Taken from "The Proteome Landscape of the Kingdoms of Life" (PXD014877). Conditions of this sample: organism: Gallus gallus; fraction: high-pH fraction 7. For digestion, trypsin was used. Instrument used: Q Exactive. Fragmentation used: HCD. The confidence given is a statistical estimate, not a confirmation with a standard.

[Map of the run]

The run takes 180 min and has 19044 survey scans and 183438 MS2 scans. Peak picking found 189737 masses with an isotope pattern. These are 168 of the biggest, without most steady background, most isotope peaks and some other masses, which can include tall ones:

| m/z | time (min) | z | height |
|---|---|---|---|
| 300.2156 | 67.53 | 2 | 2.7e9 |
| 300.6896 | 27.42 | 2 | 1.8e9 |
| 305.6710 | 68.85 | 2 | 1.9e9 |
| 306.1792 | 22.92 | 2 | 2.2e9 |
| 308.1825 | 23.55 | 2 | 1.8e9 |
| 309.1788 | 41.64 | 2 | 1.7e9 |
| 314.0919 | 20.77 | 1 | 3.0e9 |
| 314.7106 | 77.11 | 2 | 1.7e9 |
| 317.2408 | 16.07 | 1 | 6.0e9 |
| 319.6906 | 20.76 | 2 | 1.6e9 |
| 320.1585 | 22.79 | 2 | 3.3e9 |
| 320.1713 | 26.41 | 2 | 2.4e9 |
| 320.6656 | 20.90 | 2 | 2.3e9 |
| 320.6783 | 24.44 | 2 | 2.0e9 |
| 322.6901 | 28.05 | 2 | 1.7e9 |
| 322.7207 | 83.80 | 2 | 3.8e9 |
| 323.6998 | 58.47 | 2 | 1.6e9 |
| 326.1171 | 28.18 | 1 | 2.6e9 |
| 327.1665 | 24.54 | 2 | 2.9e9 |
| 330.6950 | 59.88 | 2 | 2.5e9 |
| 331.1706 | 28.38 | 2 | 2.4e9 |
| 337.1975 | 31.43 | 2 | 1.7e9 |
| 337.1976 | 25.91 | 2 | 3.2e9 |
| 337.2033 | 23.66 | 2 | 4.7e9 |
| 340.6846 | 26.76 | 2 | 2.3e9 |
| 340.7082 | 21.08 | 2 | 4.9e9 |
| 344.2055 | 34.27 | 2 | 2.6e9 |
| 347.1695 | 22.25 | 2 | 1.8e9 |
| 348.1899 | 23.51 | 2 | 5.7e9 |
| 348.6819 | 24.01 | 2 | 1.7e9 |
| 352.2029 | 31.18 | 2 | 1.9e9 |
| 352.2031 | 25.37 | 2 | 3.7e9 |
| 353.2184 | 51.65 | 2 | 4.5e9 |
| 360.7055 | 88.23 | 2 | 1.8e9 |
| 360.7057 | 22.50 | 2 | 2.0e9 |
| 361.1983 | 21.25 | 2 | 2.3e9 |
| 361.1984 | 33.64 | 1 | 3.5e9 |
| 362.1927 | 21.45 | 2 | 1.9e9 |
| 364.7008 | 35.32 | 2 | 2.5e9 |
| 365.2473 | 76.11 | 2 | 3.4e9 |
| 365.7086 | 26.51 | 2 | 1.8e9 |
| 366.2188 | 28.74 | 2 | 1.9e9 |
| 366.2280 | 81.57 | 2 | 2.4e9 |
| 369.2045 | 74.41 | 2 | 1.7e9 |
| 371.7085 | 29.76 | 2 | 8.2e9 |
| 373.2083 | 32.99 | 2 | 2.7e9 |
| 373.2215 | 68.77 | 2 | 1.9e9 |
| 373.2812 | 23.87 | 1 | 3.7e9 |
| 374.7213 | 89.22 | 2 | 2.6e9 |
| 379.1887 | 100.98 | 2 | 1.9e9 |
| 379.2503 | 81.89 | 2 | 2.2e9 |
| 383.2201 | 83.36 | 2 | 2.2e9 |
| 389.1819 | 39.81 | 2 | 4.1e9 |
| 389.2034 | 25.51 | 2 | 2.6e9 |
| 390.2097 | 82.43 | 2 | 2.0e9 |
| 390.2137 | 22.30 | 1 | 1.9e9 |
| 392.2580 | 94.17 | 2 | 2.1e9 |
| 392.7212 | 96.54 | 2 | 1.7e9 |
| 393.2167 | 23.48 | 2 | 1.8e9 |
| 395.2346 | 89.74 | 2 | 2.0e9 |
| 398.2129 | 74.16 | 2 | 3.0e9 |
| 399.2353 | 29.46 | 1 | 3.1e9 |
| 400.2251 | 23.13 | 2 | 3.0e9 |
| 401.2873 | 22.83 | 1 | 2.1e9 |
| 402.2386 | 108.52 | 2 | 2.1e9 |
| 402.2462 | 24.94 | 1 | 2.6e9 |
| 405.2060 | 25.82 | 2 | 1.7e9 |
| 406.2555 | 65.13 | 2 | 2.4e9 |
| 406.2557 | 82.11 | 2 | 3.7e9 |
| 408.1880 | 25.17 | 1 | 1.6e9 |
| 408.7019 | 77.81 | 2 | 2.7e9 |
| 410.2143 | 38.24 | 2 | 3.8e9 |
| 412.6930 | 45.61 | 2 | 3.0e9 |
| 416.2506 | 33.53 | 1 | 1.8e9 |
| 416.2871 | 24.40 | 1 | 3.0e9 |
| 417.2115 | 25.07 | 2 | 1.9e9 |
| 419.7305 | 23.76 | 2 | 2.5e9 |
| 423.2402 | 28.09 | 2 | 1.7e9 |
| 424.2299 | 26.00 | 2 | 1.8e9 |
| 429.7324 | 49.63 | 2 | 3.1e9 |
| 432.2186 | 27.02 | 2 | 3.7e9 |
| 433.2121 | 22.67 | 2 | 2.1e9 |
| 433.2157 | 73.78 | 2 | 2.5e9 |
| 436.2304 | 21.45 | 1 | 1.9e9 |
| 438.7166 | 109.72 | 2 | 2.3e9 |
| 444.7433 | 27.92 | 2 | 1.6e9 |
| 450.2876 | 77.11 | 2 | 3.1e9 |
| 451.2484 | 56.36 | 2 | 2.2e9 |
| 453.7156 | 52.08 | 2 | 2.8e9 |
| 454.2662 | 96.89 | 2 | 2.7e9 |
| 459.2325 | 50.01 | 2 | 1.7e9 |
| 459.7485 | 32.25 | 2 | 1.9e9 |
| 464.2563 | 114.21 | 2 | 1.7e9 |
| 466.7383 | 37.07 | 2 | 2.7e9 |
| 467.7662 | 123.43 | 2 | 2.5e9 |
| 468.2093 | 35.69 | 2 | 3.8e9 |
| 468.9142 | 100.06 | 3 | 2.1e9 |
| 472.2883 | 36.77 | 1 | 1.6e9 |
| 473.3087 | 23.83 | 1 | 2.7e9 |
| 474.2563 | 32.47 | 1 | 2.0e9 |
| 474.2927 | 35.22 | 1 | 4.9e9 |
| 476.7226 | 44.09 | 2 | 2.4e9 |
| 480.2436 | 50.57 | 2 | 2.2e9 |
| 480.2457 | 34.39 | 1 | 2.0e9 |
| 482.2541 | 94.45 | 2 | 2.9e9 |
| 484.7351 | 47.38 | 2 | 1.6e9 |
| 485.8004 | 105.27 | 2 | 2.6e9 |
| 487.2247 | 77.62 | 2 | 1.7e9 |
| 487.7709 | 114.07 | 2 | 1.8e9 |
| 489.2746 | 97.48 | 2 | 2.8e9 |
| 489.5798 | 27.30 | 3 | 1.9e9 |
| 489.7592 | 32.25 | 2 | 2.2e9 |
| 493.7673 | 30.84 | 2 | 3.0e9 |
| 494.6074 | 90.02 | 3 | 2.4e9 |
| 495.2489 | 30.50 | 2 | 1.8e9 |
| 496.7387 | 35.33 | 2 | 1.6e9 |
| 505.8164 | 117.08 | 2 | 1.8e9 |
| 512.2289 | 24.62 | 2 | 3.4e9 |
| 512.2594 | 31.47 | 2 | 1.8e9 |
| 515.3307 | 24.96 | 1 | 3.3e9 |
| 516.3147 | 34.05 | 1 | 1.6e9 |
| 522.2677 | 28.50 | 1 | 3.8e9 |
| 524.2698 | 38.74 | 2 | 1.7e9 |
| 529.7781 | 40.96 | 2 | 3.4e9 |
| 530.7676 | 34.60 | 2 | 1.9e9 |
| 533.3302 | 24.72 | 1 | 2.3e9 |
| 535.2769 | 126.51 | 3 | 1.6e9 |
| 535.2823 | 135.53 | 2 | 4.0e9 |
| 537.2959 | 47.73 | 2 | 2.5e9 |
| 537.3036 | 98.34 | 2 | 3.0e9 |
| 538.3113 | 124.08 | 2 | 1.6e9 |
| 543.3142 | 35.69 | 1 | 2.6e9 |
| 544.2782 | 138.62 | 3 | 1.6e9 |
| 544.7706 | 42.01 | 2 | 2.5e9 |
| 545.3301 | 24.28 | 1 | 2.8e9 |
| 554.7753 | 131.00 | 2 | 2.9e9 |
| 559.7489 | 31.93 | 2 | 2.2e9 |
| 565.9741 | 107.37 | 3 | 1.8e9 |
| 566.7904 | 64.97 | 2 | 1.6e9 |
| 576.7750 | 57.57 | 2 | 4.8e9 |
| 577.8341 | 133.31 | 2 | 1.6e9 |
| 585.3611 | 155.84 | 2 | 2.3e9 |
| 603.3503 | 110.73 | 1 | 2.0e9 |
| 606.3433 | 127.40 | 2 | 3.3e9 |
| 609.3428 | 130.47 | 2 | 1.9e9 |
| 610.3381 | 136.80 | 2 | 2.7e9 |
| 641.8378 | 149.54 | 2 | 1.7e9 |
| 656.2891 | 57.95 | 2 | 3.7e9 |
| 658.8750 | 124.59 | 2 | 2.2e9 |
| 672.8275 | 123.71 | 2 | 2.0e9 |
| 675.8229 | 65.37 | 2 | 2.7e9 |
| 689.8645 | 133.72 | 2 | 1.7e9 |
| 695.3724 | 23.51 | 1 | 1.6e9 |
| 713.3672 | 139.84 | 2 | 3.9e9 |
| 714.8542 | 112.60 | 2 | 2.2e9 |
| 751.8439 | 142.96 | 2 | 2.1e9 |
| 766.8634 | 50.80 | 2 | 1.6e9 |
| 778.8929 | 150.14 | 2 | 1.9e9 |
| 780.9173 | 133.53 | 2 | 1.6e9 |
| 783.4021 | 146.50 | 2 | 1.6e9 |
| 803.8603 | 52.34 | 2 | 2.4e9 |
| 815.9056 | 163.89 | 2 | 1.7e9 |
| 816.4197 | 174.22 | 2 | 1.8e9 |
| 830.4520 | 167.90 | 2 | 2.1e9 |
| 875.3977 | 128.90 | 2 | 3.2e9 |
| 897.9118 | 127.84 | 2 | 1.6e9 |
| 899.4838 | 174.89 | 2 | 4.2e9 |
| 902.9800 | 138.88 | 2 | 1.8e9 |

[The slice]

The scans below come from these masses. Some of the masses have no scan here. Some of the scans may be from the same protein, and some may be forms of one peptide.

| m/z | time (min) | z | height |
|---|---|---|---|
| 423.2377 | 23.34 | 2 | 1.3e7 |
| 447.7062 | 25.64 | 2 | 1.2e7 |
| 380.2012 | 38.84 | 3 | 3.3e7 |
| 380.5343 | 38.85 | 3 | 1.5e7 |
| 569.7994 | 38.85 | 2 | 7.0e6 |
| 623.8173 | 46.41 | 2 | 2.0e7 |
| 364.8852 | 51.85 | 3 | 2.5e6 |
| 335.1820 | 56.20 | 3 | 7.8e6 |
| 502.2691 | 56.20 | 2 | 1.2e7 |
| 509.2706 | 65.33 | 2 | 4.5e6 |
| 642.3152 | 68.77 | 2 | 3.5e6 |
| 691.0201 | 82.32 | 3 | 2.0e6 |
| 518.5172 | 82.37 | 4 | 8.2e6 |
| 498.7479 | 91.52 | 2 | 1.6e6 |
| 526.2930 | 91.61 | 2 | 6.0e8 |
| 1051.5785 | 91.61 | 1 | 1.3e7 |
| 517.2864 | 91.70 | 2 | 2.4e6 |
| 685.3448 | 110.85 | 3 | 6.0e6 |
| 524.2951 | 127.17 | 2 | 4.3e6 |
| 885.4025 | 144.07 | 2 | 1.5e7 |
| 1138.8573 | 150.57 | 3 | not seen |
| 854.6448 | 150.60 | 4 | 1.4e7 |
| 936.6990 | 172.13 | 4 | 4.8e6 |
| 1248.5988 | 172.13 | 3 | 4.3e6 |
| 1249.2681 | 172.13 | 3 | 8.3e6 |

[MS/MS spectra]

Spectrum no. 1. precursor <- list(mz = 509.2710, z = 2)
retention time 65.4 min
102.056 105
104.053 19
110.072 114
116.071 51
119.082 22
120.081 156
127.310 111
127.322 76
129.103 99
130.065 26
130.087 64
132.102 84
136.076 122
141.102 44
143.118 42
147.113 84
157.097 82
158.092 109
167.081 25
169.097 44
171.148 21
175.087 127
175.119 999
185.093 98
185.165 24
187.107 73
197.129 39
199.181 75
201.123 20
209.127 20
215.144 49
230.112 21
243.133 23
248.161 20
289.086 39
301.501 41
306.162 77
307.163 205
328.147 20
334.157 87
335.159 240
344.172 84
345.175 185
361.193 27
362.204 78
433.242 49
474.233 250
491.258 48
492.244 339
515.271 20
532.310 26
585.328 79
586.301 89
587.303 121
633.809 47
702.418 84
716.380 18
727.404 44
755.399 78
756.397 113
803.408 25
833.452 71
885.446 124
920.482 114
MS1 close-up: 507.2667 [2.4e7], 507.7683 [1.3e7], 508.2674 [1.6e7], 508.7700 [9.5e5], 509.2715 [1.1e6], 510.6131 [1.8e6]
Fragment annotation:
  147.113 y1 +K
  248.161 y2 +T
  362.204 y3 +N
  433.242 y4 +A
  532.310 y5 +V
  702.418 y7 +GL
  833.452 y8 +M
  920.482 y9 +S
  185.093 b2 +PS
  129.103 y1-H2O
  130.087 y1-NH3
  345.175 y3-NH3
  167.081 b2-H2O
  157.097 a2
  104.053 immonium M
Rank 1: PSMGLVANTK
P(correct): 0.98

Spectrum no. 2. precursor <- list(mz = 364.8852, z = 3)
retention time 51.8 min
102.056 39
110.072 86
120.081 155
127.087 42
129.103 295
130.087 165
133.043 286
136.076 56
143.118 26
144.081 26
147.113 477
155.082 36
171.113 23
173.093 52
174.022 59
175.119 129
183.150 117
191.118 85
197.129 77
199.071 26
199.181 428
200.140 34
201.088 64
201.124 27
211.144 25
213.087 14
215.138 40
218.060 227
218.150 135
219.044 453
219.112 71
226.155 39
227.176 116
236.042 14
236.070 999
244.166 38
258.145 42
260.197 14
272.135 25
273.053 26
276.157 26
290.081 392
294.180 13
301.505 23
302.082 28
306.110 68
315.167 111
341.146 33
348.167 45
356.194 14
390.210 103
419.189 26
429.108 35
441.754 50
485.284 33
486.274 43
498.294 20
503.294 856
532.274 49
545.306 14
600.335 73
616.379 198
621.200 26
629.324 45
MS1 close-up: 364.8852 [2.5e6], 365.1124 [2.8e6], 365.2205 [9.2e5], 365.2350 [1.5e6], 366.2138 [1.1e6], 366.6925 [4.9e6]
Fragment annotation:
  147.113 y1 +K
  260.197 y2 +L
  600.335 y5 +PDQ
  441.754 y8^2+ +GPK
  498.294 y9^2+ +I
  211.144 b2 +PI
  129.103 y1-H2O
  130.087 y1-NH3
  183.150 a2
Rank 1: PIGPKPDQLK
P(correct): 0.55

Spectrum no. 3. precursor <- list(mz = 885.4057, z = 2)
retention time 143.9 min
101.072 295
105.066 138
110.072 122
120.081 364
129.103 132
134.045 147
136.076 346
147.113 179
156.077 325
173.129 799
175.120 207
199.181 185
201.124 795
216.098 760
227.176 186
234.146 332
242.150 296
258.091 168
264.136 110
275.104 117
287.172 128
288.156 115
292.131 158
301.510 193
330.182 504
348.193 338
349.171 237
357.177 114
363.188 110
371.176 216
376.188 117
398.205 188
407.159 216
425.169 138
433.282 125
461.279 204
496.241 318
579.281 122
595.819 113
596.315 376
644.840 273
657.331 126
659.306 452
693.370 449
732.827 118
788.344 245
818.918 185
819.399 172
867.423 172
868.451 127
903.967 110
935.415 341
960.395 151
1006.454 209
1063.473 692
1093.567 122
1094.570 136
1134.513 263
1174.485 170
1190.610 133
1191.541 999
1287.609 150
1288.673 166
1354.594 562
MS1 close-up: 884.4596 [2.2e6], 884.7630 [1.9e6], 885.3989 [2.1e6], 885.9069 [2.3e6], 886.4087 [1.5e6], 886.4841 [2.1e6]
Fragment annotation:
  147.113 y1 +K
  234.146 y2 +S
  349.171 y3 +D
  496.241 y4 +F
  659.306 y5 +Y
  788.344 y6 +E
  935.415 y7 +F
  1006.454 y8 +A
  1063.473 y9 +G
  1134.513 y10 +A
  1191.541 y11 +G
  1354.594 y12 +Y
  201.124 b2 +SL
  288.156 b3 +S
  579.281 b5 +QY
  129.103 y1-H2O
  732.827 y13-H2O^2+
  398.205 b4-H2O
  173.129 a2
  216.098 int(SQ)
  264.136 int(QY-CO)
  292.131 int(QY)
  101.072 immonium Q
  120.081 immonium F
  136.076 immonium Y
Rank 1: SLSQYGAGAFEYFDSK
P(correct): 0.99

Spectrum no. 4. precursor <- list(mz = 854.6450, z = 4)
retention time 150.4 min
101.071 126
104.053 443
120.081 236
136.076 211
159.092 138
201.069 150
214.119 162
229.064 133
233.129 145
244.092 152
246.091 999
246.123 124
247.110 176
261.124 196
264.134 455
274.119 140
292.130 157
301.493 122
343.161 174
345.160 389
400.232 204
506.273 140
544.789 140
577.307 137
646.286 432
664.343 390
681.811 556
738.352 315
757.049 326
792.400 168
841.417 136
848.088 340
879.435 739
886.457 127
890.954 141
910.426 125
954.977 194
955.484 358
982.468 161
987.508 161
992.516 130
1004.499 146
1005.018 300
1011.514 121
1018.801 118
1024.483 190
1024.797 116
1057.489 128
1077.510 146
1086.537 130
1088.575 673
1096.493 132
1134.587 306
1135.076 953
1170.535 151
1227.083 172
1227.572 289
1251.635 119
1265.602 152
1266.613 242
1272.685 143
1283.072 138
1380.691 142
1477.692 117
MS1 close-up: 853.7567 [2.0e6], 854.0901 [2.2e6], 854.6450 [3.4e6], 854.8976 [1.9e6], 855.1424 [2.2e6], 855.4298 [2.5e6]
Fragment annotation:
  506.273 y4
  577.307 y5 +A
  664.343 y6 +S
  792.400 y7 +Q
  879.435 y8 +S
  992.516 y9 +I
  1477.692 y13
  1077.510 y19^2+
  1170.535 y21^2+ +GE
  1227.572 y22^2+ +N
  910.426 y24^3+ +FQ
  1024.483 y28^3+
  1057.489 y29^3+ +V
  246.091 b2 +MN
  345.160 b3 +V
  1283.072 y23-NH3^2+
  229.064 b2-NH3
  244.092 int(AGD)
  343.161 int(VAGD)
  101.071 immonium Q
  104.053 immonium M
  120.081 immonium F
  159.092 immonium W
Rank 1: MNVAGDVFQNGESVTHHN[+0.9840]PDSWISQSASFPR
P(correct): 0.55
Runners-up: MNVAGDVFQNGESVTHHNPDSWISQSASFPR with an M+1 precursor (confidence 0.30)
The extra dalton could be deamidation or an isotope peak.

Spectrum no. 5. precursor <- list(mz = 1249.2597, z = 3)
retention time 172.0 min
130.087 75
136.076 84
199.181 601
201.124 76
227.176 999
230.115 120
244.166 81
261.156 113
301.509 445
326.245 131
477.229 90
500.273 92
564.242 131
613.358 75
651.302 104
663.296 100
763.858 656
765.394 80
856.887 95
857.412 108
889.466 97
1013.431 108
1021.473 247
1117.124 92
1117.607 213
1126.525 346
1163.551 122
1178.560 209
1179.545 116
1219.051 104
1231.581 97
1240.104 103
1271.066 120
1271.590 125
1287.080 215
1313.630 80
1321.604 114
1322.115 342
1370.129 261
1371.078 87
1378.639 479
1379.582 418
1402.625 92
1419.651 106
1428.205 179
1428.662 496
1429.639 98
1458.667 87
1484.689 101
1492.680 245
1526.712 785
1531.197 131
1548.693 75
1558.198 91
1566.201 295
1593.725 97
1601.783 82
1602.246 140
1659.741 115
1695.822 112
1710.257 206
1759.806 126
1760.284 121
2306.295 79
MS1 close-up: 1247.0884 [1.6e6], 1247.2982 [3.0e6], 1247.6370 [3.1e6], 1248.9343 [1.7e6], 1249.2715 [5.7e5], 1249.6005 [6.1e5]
Fragment annotation:
  261.156 y2 +NK
  477.229 y4 +SE
  651.302 y6 +SS
  1178.560 y11
  1429.639 y14 +GGH
  1526.712 y15 +P
  763.858 y15^2+
  856.887 y16^2+ +W
  1021.473 y19^2+ +SNQ
  1163.551 y22^2+ +GNI
  1271.066 y24^2+ +SQ
  1321.604 y25^2+ +T
  1428.662 y27^2+ +VN[+0.9840]
  1602.246 y30^2+ +AFE
  1659.741 y31^2+ +D
  1710.257 y32^2+ +T
  1759.806 y33^2+ +V
  227.176 b2 +LL
  326.245 b3 +V
  613.358 b6 +TDA
  889.466 b8 +FE
  130.087 y1-NH3
  230.115 y4-H2O^2+
  1126.525 y21-NH3^2+
  1219.051 y23-NH3^2+
  1370.129 y26-H2O^2+
  1419.651 y27-H2O^2+
  1484.689 y28-NH3^2+
  1558.198 y29-NH3^2+
  1593.725 y30-NH3^2+
  199.181 a2
  201.124 int(VT)
  1322.115 y25^2+ iso1
Rank 1: LLVTDAFEVN[+0.9840]TSQGNISNQWPGGHGLEDLSSSENK with an M+1 precursor
P(correct): 0.55
Runners-up: LLVTDAFEVNTSQ[+0.9840]GNISNQWPGGHGLEDLSSSENK with an M+1 precursor (confidence 0.20); LLVTDAFEVNTSQGN[+0.9840]ISNQWPGGHGLEDLSSSENK with an M+1 precursor (confidence 0.10)

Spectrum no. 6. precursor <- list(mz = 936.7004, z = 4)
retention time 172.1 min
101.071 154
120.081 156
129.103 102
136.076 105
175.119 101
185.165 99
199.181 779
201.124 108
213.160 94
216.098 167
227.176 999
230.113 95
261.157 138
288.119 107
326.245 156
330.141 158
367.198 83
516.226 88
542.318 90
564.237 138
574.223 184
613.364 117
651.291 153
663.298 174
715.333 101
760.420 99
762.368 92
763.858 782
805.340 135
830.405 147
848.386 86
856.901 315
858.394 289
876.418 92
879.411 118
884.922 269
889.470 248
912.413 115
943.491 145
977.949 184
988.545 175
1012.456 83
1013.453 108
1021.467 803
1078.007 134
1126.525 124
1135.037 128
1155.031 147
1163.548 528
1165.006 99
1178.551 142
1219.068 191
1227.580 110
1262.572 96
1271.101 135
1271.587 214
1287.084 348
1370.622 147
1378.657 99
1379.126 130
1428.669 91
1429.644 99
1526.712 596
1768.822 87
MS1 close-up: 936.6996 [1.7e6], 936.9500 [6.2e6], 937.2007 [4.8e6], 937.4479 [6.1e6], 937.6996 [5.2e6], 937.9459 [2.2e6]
Fragment annotation:
  261.157 y2 +NK
  651.291 y6
  879.411 y8 +DL
  1178.551 y11 +GLE
  1429.644 y14 +GGH
  715.333 y14^2+
  1526.712 y15 +P
  763.858 y15^2+
  856.901 y16^2+ +W
  977.949 y18^2+ +NQ
  1021.467 y19^2+ +S
  1078.007 y20^2+ +I
  1135.037 y21^2+ +N
  1163.548 y22^2+ +G
  1227.580 y23^2+ +Q
  1271.101 y24^2+ +S
  227.176 b2 +LL
  326.245 b3 +V
  542.318 b5 +TD
  613.364 b6 +A
  760.420 b7 +F
  889.470 b8 +E
  988.545 b9 +V
  129.103 y1-H2O
  230.113 y4-H2O^2+
  848.386 y16-NH3^2+
  912.413 y17-NH3^2+
  1012.456 y19-H2O^2+
  1126.525 y21-NH3^2+
  1155.031 y22-NH3^2+
  1219.068 y23-NH3^2+
  1262.572 y24-NH3^2+
  199.181 a2
  185.165 int(LV-CO)
  201.124 int(VT)
  213.160 int(LV)
  216.098 int(NT)
  288.119 int(TDA)
  330.141 int(SNQ)
  101.071 immonium Q
  120.081 immonium F
Rank 1: LLVTDAFEVNTSQGNISNQWPGGHGLEDLSSSENK
P(correct): 0.99

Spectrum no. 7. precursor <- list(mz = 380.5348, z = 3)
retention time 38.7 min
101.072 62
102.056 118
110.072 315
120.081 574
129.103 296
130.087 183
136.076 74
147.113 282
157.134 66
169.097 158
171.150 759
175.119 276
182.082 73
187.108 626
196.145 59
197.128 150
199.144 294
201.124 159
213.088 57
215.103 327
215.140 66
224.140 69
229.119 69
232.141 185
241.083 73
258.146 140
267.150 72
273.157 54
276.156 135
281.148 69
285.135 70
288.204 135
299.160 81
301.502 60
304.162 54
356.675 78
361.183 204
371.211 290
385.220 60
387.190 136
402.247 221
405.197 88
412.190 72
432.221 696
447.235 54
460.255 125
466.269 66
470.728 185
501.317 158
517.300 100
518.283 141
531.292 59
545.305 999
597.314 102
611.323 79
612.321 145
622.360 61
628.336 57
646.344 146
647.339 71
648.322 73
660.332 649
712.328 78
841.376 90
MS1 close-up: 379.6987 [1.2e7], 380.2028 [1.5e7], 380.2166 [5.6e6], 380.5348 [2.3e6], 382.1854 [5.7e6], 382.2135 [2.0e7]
Fragment annotation:
  175.119 y1 +R
  304.162 y2 +E
  460.255 y4 +GV
  597.314 y5 +H
  299.160 y5^2+
  712.328 y6 +D
  356.675 y6^2+
  841.376 y7 +E
  470.728 y8^2+ +V
  199.144 b2 +VV
  385.220 y3-H2O
  412.190 y7-H2O^2+
  171.150 a2
  102.056 immonium E
  110.072 immonium H
Rank 1: VVVEDHGVER with an M+1 precursor
P(correct): 0.99

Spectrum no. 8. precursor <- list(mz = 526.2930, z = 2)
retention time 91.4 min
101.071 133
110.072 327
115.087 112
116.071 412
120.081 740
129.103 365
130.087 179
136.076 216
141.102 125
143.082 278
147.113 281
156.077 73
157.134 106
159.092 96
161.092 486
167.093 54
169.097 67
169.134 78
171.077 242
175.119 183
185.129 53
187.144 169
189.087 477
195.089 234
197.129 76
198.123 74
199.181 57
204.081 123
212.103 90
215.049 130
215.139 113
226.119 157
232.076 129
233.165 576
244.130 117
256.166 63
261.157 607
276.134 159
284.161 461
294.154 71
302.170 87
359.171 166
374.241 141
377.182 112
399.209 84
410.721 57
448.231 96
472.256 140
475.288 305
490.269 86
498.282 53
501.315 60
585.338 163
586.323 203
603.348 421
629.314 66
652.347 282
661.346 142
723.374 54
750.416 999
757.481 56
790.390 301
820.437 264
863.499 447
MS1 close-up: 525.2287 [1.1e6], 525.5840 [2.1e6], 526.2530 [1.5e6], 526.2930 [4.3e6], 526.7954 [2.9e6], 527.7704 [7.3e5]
Fragment annotation:
  147.113 y1 +K
  261.157 y2 +N
  374.241 y3 +I
  475.288 y4 +T
  603.348 y5 +Q
  750.416 y6 +F
  863.499 y7 +L
  189.087 b2 +ST
  302.170 b3 +L
  129.103 y1-H2O
  130.087 y1-NH3
  244.130 y2-NH3
  585.338 y5-H2O
  586.323 y5-NH3
  171.077 b2-H2O
  284.161 b3-H2O
  161.092 a2
  187.144 int(TL-CO)
  197.129 int(TL-H2O)
  215.139 int(TL)
  276.134 int(FQ)
  359.171 int(FQT-H2O)
  377.182 int(FQT)
  490.269 int(TLFQ)
  101.071 immonium Q
  120.081 immonium F
Rank 1: STLFQTINK
P(correct): 0.99

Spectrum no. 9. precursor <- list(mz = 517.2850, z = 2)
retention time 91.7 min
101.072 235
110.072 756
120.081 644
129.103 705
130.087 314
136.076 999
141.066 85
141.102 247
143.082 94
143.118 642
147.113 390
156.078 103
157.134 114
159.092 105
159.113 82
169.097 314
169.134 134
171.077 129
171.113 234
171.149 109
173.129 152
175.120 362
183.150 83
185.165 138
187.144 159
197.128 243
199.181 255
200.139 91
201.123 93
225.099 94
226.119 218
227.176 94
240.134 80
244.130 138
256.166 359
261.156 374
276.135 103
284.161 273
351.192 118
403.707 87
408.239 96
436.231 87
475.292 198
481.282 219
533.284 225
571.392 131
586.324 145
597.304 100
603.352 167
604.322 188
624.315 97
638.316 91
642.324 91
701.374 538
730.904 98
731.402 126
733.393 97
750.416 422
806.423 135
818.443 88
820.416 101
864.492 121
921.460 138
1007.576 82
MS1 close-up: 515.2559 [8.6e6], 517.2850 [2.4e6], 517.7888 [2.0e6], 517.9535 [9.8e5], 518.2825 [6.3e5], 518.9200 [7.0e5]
Fragment annotation:
  147.113 y1 +K
  261.156 y2 +N
  475.292 y4 +TI
  603.352 y5 +Q
  750.416 y6 +F
  171.077 b2 +ST[-18.0106]
  284.161 b3 +L
  129.103 y1-H2O
  130.087 y1-NH3
  244.130 y2-NH3
  586.324 y5-NH3
  733.393 y6-NH3
  642.324 b6-H2O
  143.082 a2
  256.166 a3
  101.072 immonium Q
  120.081 immonium F
Rank 1: ST[-18.0106]LFQTINK
P(correct): 0.50
Runners-up: S[-18.0106]TLFQTINK (confidence 0.40)
The doubt is over which residue is modified.

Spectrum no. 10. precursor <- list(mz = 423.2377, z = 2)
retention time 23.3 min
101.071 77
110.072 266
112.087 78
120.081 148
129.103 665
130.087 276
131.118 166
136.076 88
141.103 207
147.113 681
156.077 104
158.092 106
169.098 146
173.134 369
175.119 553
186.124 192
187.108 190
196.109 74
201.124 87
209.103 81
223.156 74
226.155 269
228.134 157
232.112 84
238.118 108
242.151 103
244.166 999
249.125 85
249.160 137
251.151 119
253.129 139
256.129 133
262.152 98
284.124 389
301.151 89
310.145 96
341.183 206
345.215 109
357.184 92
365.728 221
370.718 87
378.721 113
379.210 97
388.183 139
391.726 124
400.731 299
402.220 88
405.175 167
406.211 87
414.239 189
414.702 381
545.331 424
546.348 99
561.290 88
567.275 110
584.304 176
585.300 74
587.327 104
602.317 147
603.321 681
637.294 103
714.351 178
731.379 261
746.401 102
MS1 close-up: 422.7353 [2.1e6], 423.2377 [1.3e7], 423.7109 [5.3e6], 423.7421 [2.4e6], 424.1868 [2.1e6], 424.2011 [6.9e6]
Fragment annotation:
  175.119 y1 +R
  262.152 y2 +S
  603.321 y5 +NQV
  731.379 y6 +Q
  242.151 b2 +IQ
  158.092 y1-NH3
  714.351 y6-NH3
  357.184 y6-H2O^2+
  101.071 immonium Q
  112.087 immonium R-NH3
Rank 1: IQNQVSR with an M+1 precursor
P(correct): 0.70

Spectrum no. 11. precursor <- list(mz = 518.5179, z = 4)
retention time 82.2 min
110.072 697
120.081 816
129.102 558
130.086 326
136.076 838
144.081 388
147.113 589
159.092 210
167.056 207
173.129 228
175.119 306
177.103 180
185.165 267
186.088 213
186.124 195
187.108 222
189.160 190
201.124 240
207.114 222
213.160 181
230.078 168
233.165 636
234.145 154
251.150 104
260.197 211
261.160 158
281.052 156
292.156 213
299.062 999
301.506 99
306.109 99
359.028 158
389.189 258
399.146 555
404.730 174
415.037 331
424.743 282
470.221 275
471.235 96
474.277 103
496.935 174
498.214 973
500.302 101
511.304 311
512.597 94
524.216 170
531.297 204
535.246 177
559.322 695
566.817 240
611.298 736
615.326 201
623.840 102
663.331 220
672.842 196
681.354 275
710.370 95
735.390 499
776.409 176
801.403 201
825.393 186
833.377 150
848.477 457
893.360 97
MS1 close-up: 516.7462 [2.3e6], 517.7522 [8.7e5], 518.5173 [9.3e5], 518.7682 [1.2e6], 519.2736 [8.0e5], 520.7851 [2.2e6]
Fragment annotation:
  147.113 y1 +K
  260.197 y2 +L
  511.304 y4 +HN
  735.390 y6 +SH
  848.477 y7 +L
  424.743 y7^2+
  474.277 y8^2+ +V
  531.297 y9^2+ +N
  566.817 y10^2+ +A
  623.840 y11^2+ +N
  681.354 y12^2+ +D
  399.146 b3 +C[+57.0215]TH
  498.214 b4 +V
  611.298 b5 +L
  710.370 b6 +V
  825.393 b7 +D
  470.221 b8^2+ +N
  129.102 y1-H2O
  130.086 y1-NH3
  615.326 y11-NH3^2+
  672.842 y12-NH3^2+
  110.072 immonium H
Rank 1: C[+57.0215]THVLVDNANVLSHHNLK
P(correct): 0.99

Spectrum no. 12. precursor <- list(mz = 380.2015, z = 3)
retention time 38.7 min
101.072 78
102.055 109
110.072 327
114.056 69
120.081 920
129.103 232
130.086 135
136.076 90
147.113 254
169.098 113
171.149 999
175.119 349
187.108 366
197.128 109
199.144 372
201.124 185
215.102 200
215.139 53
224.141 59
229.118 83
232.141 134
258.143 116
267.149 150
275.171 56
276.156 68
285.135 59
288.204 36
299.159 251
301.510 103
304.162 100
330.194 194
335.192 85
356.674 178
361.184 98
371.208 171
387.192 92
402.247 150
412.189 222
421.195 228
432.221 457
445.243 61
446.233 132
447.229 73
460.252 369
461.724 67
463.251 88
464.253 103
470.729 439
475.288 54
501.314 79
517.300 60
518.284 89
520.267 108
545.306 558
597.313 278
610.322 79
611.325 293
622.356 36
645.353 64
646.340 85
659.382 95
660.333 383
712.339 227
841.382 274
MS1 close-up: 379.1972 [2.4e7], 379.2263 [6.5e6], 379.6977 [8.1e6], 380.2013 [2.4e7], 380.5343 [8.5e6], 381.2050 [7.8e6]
Fragment annotation:
  175.119 y1 +R
  304.162 y2 +E
  460.252 y4 +GV
  597.313 y5 +H
  299.159 y5^2+
  712.339 y6 +D
  356.674 y6^2+
  841.382 y7 +E
  421.195 y7^2+
  470.729 y8^2+ +V
  520.267 y9^2+ +V
  199.144 b2 +VV
  412.189 y7-H2O^2+
  461.724 y8-H2O^2+
  171.149 a2
  102.055 immonium E
  110.072 immonium H
Rank 1: VVVEDHGVER
P(correct): 0.99

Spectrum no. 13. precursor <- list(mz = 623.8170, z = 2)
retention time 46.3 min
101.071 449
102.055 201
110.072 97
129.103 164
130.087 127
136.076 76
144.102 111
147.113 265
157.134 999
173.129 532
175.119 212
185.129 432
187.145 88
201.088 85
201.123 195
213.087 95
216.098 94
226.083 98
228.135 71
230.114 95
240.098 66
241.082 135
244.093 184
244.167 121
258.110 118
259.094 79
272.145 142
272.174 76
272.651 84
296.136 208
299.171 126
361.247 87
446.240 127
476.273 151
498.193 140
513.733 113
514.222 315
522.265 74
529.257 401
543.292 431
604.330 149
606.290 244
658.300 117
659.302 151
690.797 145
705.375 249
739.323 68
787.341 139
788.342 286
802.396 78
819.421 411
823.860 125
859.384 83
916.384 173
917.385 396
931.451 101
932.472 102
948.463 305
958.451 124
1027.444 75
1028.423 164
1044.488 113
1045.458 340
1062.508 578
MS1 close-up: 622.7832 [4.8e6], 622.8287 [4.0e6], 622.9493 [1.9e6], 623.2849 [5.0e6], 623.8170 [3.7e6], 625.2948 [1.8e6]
Fragment annotation:
  147.113 y1 +K
  361.247 y3 +TI
  476.273 y4 +D
  604.330 y5 +Q
  705.375 y6 +T
  819.421 y7 +N
  948.463 y8 +E
  1062.508 y9 +N
  185.129 b2 +AL
  299.171 b3 +N
  129.103 y1-H2O
  130.087 y1-NH3
  802.396 y7-NH3
  1044.488 y9-H2O
  157.134 a2
  101.071 immonium Q
  102.055 immonium E
Rank 1: ALNENTQDTIK
P(correct): 0.99
Probable co-eluting peptide: SLQEEEPC[+57.0215]PR (2+), giving y1 175.119, b2 201.123, y2 272.174, y4 529.257, y5 658.300, y6 787.341, y7 916.384

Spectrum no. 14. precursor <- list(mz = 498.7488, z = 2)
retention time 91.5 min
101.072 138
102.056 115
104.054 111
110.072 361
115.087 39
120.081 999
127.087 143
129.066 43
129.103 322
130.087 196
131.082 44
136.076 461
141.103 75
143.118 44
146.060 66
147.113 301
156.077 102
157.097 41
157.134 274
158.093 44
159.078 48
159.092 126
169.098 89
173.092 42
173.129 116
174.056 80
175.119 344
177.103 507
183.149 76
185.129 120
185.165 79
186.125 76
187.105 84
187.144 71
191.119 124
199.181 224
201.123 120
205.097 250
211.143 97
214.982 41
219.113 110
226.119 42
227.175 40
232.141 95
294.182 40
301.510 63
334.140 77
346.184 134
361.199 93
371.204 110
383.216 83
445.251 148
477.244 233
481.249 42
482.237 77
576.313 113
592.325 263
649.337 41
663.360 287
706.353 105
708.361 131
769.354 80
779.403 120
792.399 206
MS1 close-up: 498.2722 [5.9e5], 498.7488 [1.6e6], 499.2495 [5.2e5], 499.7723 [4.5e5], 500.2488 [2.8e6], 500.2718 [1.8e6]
Fragment annotation:
  175.119 y1 +R
  232.141 y2 +G
  346.184 y3 +N
  445.251 y4 +V
  592.325 y5 +F
  663.360 y6 +A
  792.399 y7 +E
  205.097 b2 +GF
  334.140 b3 +E
  158.093 y1-NH3
  177.103 a2
  102.056 immonium E
  120.081 immonium F
Rank 1: GFEAFVNGR
P(correct): 0.99

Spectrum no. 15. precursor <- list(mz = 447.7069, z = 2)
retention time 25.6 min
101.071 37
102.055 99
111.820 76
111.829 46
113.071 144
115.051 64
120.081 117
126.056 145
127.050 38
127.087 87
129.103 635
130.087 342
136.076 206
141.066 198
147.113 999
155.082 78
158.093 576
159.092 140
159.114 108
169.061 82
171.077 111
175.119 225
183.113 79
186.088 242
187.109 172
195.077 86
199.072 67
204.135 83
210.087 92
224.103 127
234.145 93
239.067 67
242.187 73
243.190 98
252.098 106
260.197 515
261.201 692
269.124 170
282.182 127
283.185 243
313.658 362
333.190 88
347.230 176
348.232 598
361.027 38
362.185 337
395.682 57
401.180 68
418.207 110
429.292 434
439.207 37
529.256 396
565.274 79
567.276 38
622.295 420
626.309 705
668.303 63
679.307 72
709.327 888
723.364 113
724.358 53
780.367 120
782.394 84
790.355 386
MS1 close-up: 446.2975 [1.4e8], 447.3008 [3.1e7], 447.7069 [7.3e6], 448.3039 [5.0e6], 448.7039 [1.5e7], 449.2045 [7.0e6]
Fragment annotation:
  175.119 y1 +R
  418.207 y3 +NE
  565.274 y4 +F
  622.295 y5 +G
  709.327 y6 +S
  780.367 y7 +A
  186.088 b2 +NA
  401.180 y3-NH3
  169.061 b2-NH3
  158.093 a2
  102.055 immonium E
  120.081 immonium F
Rank 1: NASGFNER
P(correct): 0.95

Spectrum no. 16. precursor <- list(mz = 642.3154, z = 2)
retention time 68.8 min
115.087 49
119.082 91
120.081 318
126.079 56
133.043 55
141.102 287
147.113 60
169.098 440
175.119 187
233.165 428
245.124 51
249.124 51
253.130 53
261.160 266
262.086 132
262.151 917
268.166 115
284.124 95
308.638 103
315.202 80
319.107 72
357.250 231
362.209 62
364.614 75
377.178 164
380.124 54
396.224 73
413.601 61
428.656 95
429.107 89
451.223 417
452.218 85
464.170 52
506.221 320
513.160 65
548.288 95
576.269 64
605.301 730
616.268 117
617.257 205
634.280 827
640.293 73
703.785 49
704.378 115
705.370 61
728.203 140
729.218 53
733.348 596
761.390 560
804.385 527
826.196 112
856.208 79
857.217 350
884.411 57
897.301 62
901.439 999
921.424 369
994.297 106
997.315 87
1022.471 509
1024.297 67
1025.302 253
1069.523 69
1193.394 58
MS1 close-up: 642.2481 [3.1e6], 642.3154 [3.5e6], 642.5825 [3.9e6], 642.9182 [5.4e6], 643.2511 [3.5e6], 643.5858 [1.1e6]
Fragment annotation:
  175.119 y1 +R
  605.301 y6
  761.390 y8 +GV
  921.424 y9 +C[+57.0215]
  1022.471 y10 +T
  261.160 b2 +LF
  362.209 b3 +T
  576.269 y11-H2O^2+
  233.165 a2
  319.107 int(TC[+57.0215]G)
  120.081 immonium F
  133.043 immonium C(cam)
Rank 1: LFTC[+57.0215]GVGSTANR with an M+1 precursor
P(correct): 0.99

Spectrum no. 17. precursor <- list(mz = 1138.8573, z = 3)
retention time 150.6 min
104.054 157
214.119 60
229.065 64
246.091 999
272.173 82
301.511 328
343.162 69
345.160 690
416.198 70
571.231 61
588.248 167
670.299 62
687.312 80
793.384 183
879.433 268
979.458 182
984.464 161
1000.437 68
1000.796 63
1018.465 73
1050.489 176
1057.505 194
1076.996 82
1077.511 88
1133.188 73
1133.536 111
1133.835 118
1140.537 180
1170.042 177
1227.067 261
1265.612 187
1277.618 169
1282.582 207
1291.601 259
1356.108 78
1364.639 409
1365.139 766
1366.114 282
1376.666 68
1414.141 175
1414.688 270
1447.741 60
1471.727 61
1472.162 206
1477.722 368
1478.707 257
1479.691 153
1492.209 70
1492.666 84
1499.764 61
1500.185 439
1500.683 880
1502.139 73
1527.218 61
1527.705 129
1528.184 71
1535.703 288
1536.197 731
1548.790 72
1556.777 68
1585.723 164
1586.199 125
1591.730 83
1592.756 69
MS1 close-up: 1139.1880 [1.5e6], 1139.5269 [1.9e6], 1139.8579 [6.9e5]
Fragment annotation:
  272.173 y2 +PR
  879.433 y8
  1265.612 y11 +SWI
  1477.722 y13 +PD
  1591.730 y14 +N
  1076.996 y19^2+
  1170.042 y21^2+ +GE
  1227.067 y22^2+ +N
  1364.639 y24^2+ +FQ
  1414.141 y25^2+ +V
  1500.185 y27^2+ +GD
  1535.703 y28^2+ +A
  246.091 b2 +MN
  345.160 b3 +V
  416.198 b4 +A
  588.248 b6 +GD
  687.312 b7 +V
  1282.582 y23-NH3^2+
  1356.108 y24-NH3^2+
  1527.218 y28-NH3^2+
  229.065 b2-NH3
  670.299 b7-NH3
  1133.188 prec-NH3^3+
  214.119 int(NV)
  343.162 int(VAGD)
  104.054 immonium M
  1365.139 y24^2+ iso1
  1500.683 y27^2+ iso1
  1536.197 y28^2+ iso1
Rank 1: MNVAGDVFQNGESVTHHNPDSWISQSASFPR
P(correct): 0.90

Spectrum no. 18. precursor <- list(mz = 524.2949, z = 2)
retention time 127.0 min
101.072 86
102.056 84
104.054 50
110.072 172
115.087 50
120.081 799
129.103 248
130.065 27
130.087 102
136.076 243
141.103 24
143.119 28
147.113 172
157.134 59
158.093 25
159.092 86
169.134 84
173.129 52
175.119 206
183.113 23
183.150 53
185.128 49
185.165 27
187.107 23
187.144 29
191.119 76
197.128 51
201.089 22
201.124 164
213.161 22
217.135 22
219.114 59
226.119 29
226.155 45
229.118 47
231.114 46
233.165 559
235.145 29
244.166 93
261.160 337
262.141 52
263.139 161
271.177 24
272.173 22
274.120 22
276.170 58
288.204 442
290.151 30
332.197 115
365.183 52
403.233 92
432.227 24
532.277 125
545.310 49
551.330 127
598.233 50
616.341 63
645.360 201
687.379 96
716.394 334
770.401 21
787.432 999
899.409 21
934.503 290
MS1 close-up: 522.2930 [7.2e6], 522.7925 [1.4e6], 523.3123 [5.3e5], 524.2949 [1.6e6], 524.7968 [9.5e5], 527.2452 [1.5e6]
Fragment annotation:
  175.119 y1 +R
  288.204 y2 +L
  532.277 y4 +ED
  716.394 y6 +AI
  787.432 y7 +A
  934.503 y8 +F
  261.160 b2 +IF
  332.197 b3 +A
  403.233 b4 +A
  645.360 b6 +IE
  158.093 y1-NH3
  271.177 y2-NH3
  770.401 y7-NH3
  233.165 a2
  157.134 int(AI-CO)
  185.128 int(AI)
  191.119 int(FA-CO)
  201.124 int(DL-CO)
  219.114 int(FA)
  229.118 int(DL)
  290.151 int(FAA)
  102.056 immonium E
  120.081 immonium F
Rank 1: IFAAIEDLR
P(correct): 0.99

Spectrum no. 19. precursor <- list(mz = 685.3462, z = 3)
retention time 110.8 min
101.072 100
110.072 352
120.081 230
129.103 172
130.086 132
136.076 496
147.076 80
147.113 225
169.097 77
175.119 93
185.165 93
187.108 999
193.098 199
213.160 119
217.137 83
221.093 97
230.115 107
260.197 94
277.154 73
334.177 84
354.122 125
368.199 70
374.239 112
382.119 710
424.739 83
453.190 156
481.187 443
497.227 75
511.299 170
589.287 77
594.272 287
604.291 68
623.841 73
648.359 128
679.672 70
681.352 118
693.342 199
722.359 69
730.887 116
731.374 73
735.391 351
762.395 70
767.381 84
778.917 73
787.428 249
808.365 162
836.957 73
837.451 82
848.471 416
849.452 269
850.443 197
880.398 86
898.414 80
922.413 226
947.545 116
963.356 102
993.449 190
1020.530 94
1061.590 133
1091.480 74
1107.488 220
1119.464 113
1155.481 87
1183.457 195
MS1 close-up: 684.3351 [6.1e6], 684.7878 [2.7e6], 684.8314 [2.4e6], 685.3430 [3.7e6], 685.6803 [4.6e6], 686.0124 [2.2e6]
Against scan 11, this peptide measures about 17.03 Da lighter. Recurring here: that scan's y1, y2, y4, y6, y7, y7^2+, y11^2+ and y12^2+. Shifted by that mass: scan 11's b3 to 382.119, b4 to 481.187, b5 to 594.272, b6 to 693.342, b7 to 808.365.
Fragment annotation:
  147.113 y1 +K
  260.197 y2 +L
  374.239 y3 +N
  511.299 y4 +H
  648.359 y5 +H
  735.391 y6 +S
  368.199 y6^2+
  848.471 y7 +L
  424.739 y7^2+
  947.545 y8 +V
  1061.590 y9 +N
  623.841 y11^2+ +NA
  681.352 y12^2+ +D
  730.887 y13^2+ +V
  787.428 y14^2+ +L
  836.957 y15^2+ +V
  382.119 b3 +C[+39.9949]TH
  481.187 b4 +V
  594.272 b5 +L
  693.342 b6 +V
  808.365 b7 +D
  922.413 b8 +N
  993.449 b9 +A
  497.227 b9^2+
  1107.488 b10 +N
  129.103 y1-H2O
  130.086 y1-NH3
  778.917 y14-NH3^2+
  354.122 a3
  453.190 a4
  679.672 prec-NH3^3+
  185.165 int(VL-CO)
  213.160 int(VL)
  110.072 immonium H
Rank 1: C[+39.9949]THVLVDNANVLSHHNLK
P(correct): 0.70

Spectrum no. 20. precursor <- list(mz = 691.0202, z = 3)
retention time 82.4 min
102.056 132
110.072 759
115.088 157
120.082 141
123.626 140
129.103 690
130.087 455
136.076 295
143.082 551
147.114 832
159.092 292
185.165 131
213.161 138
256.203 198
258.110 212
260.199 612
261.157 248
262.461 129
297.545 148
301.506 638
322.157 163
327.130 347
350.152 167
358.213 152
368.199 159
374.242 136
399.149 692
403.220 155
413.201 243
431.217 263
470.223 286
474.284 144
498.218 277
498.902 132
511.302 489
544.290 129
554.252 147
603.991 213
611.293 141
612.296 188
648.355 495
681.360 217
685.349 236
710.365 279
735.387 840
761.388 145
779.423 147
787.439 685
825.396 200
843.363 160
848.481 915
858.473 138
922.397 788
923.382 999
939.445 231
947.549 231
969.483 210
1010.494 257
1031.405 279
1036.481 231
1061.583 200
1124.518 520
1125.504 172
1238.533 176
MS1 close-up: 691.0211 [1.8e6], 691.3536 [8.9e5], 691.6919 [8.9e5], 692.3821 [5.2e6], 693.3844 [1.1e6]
Same neutral mass as scan 11, in a different charge state and at about the same time. Recurring here: scan 11's b7, b8^2+, y1, y2, y4, y6, y7 and y12^2+.
Fragment annotation:
  147.114 y1 +K
  260.199 y2 +L
  374.242 y3 +N
  511.302 y4 +H
  648.355 y5 +H
  735.387 y6 +S
  368.199 y6^2+
  848.481 y7 +L
  947.549 y8 +V
  1061.583 y9 +N
  681.360 y12^2+ +DNA
  787.439 y14^2+ +LV
  399.149 b3 +C[+57.0215]TH
  498.218 b4 +V
  611.293 b5 +L
  710.365 b6 +V
  825.396 b7 +D
  413.201 b7^2+
  939.445 b8 +N
  470.223 b8^2+
  1124.518 b10 +AN
  612.296 b11^2+ +V
  129.103 y1-H2O
  130.087 y1-NH3
  922.397 b8-NH3
  554.252 b10-NH3^2+
  685.349 prec-NH3^3+
  185.165 int(VL-CO)
  213.161 int(VL)
  110.072 immonium H
Rank 1: C[+57.0215]THVLVDNANVLSHHNLK
P(correct): 0.99

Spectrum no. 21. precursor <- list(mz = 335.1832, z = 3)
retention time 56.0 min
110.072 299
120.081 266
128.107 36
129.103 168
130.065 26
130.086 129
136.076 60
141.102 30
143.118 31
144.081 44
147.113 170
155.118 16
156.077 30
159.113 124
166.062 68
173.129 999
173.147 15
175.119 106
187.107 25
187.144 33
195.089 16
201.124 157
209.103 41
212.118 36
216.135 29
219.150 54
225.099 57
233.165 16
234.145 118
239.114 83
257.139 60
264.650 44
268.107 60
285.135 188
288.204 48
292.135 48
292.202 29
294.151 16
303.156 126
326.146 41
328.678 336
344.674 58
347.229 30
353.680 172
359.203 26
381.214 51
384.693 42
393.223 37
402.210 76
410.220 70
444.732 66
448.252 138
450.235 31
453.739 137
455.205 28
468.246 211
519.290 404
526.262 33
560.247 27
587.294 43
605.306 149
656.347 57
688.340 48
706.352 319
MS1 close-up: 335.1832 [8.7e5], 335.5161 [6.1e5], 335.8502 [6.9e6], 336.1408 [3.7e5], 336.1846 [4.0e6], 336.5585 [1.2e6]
Fragment annotation:
  175.119 y1 +R
  448.252 y4 +SSV
  519.290 y5 +A
  656.347 y6 +H
  328.678 y6^2+
  402.210 y7^2+ +F
  201.124 b2 +SL
  173.129 a2
  159.113 int(SV-CO)
  187.107 int(SV)
  209.103 int(HA)
  257.139 int(FH-CO)
  285.135 int(FH)
  110.072 immonium H
  120.081 immonium F
Rank 1: SLFHASSVR
P(correct): 0.98

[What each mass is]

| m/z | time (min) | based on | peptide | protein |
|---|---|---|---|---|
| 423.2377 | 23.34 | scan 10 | IQNQVSR with an M+1 precursor (uncertain) | PARP4, if the peptide is right |
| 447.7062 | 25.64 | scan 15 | NASGFNER | ZMYM2 |
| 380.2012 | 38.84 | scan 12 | VVVEDHGVER | PARP4 |
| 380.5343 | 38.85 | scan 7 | VVVEDHGVER with an M+1 precursor | PARP4 |
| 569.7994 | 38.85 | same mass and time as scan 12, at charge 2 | VVVEDHGVER | PARP4 |
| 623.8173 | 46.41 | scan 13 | ALNENTQDTIK | PARP4 |
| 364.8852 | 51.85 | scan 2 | PIGPKPDQLK (uncertain) | Monocarboxylate transporter 1 (A0A8V0ZSH6), if the peptide is right |
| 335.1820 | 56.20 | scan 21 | SLFHASSVR | PARP4 |
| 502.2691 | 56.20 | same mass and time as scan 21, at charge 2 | SLFHASSVR | PARP4 |
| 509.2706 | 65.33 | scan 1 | PSMGLVANTK | Monocarboxylate transporter 1 (A0A8V0ZSH6) |
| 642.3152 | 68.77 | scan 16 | LFTC[+57.0215]GVGSTANR with an M+1 precursor | PARP4 |
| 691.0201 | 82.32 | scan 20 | C[+57.0215]THVLVDNANVLSHHNLK | PARP4 |
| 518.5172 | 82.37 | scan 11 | C[+57.0215]THVLVDNANVLSHHNLK | PARP4 |
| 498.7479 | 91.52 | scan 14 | GFEAFVNGR | PARP4 |
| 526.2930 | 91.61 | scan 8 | STLFQTINK | Monocarboxylate transporter 1 (A0A8V0ZSH6) |
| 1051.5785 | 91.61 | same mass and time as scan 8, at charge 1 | STLFQTINK | Monocarboxylate transporter 1 (A0A8V0ZSH6) |
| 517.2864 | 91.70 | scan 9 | ST[-18.0106]LFQTINK (site uncertain) | Monocarboxylate transporter 1 (A0A8V0ZSH6) |
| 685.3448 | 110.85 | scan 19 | C[+39.9949]THVLVDNANVLSHHNLK (uncertain) | PARP4, if the peptide is right |
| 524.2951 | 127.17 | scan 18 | IFAAIEDLR | ZMYM2 |
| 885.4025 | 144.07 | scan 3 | SLSQYGAGAFEYFDSK | PARP4 |
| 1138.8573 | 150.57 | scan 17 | MNVAGDVFQNGESVTHHNPDSWISQSASFPR | ZMYM2 |
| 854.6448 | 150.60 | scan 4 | MNVAGDVFQNGESVTHHN[+0.9840]PDSWISQSASFPR (uncertain) | ZMYM2 |
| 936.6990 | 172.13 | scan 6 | LLVTDAFEVNTSQGNISNQWPGGHGLEDLSSSENK | PARP4 |
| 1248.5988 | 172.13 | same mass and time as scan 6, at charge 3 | LLVTDAFEVNTSQGNISNQWPGGHGLEDLSSSENK | PARP4 |
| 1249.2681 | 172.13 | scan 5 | LLVTDAFEVN[+0.9840]TSQGNISNQWPGGHGLEDLSSSENK with an M+1 precursor (uncertain) | PARP4 |

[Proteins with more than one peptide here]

- Scans 1, 8 and 9: 2 peptides of Monocarboxylate transporter 1 (A0A8V0ZSH6). These scans cover residues 334-342 and 405-414 of its 593 residues. Scan 2 may belong here too.
- Scans 3, 5, 6, 7, 11, 12, 13, 14, 16, 20 and 21: 8 peptides of Poly [ADP-ribose] polymerase (PARP4, A0A8V0XGA9). These scans cover residues 43-60, 84-118, 448-456, 471-480, 685-693, 776-786, 1016-1027 and 1032-1047 of its 1614 residues. Scans 10 and 19 may belong here too.
- Scans 4, 15, 17 and 18: 3 peptides of Zinc finger MYM-type containing 2 (ZMYM2, A0A8V0XN82). These scans cover residues 158-165, 289-319 and 932-940 of its 1266 residues.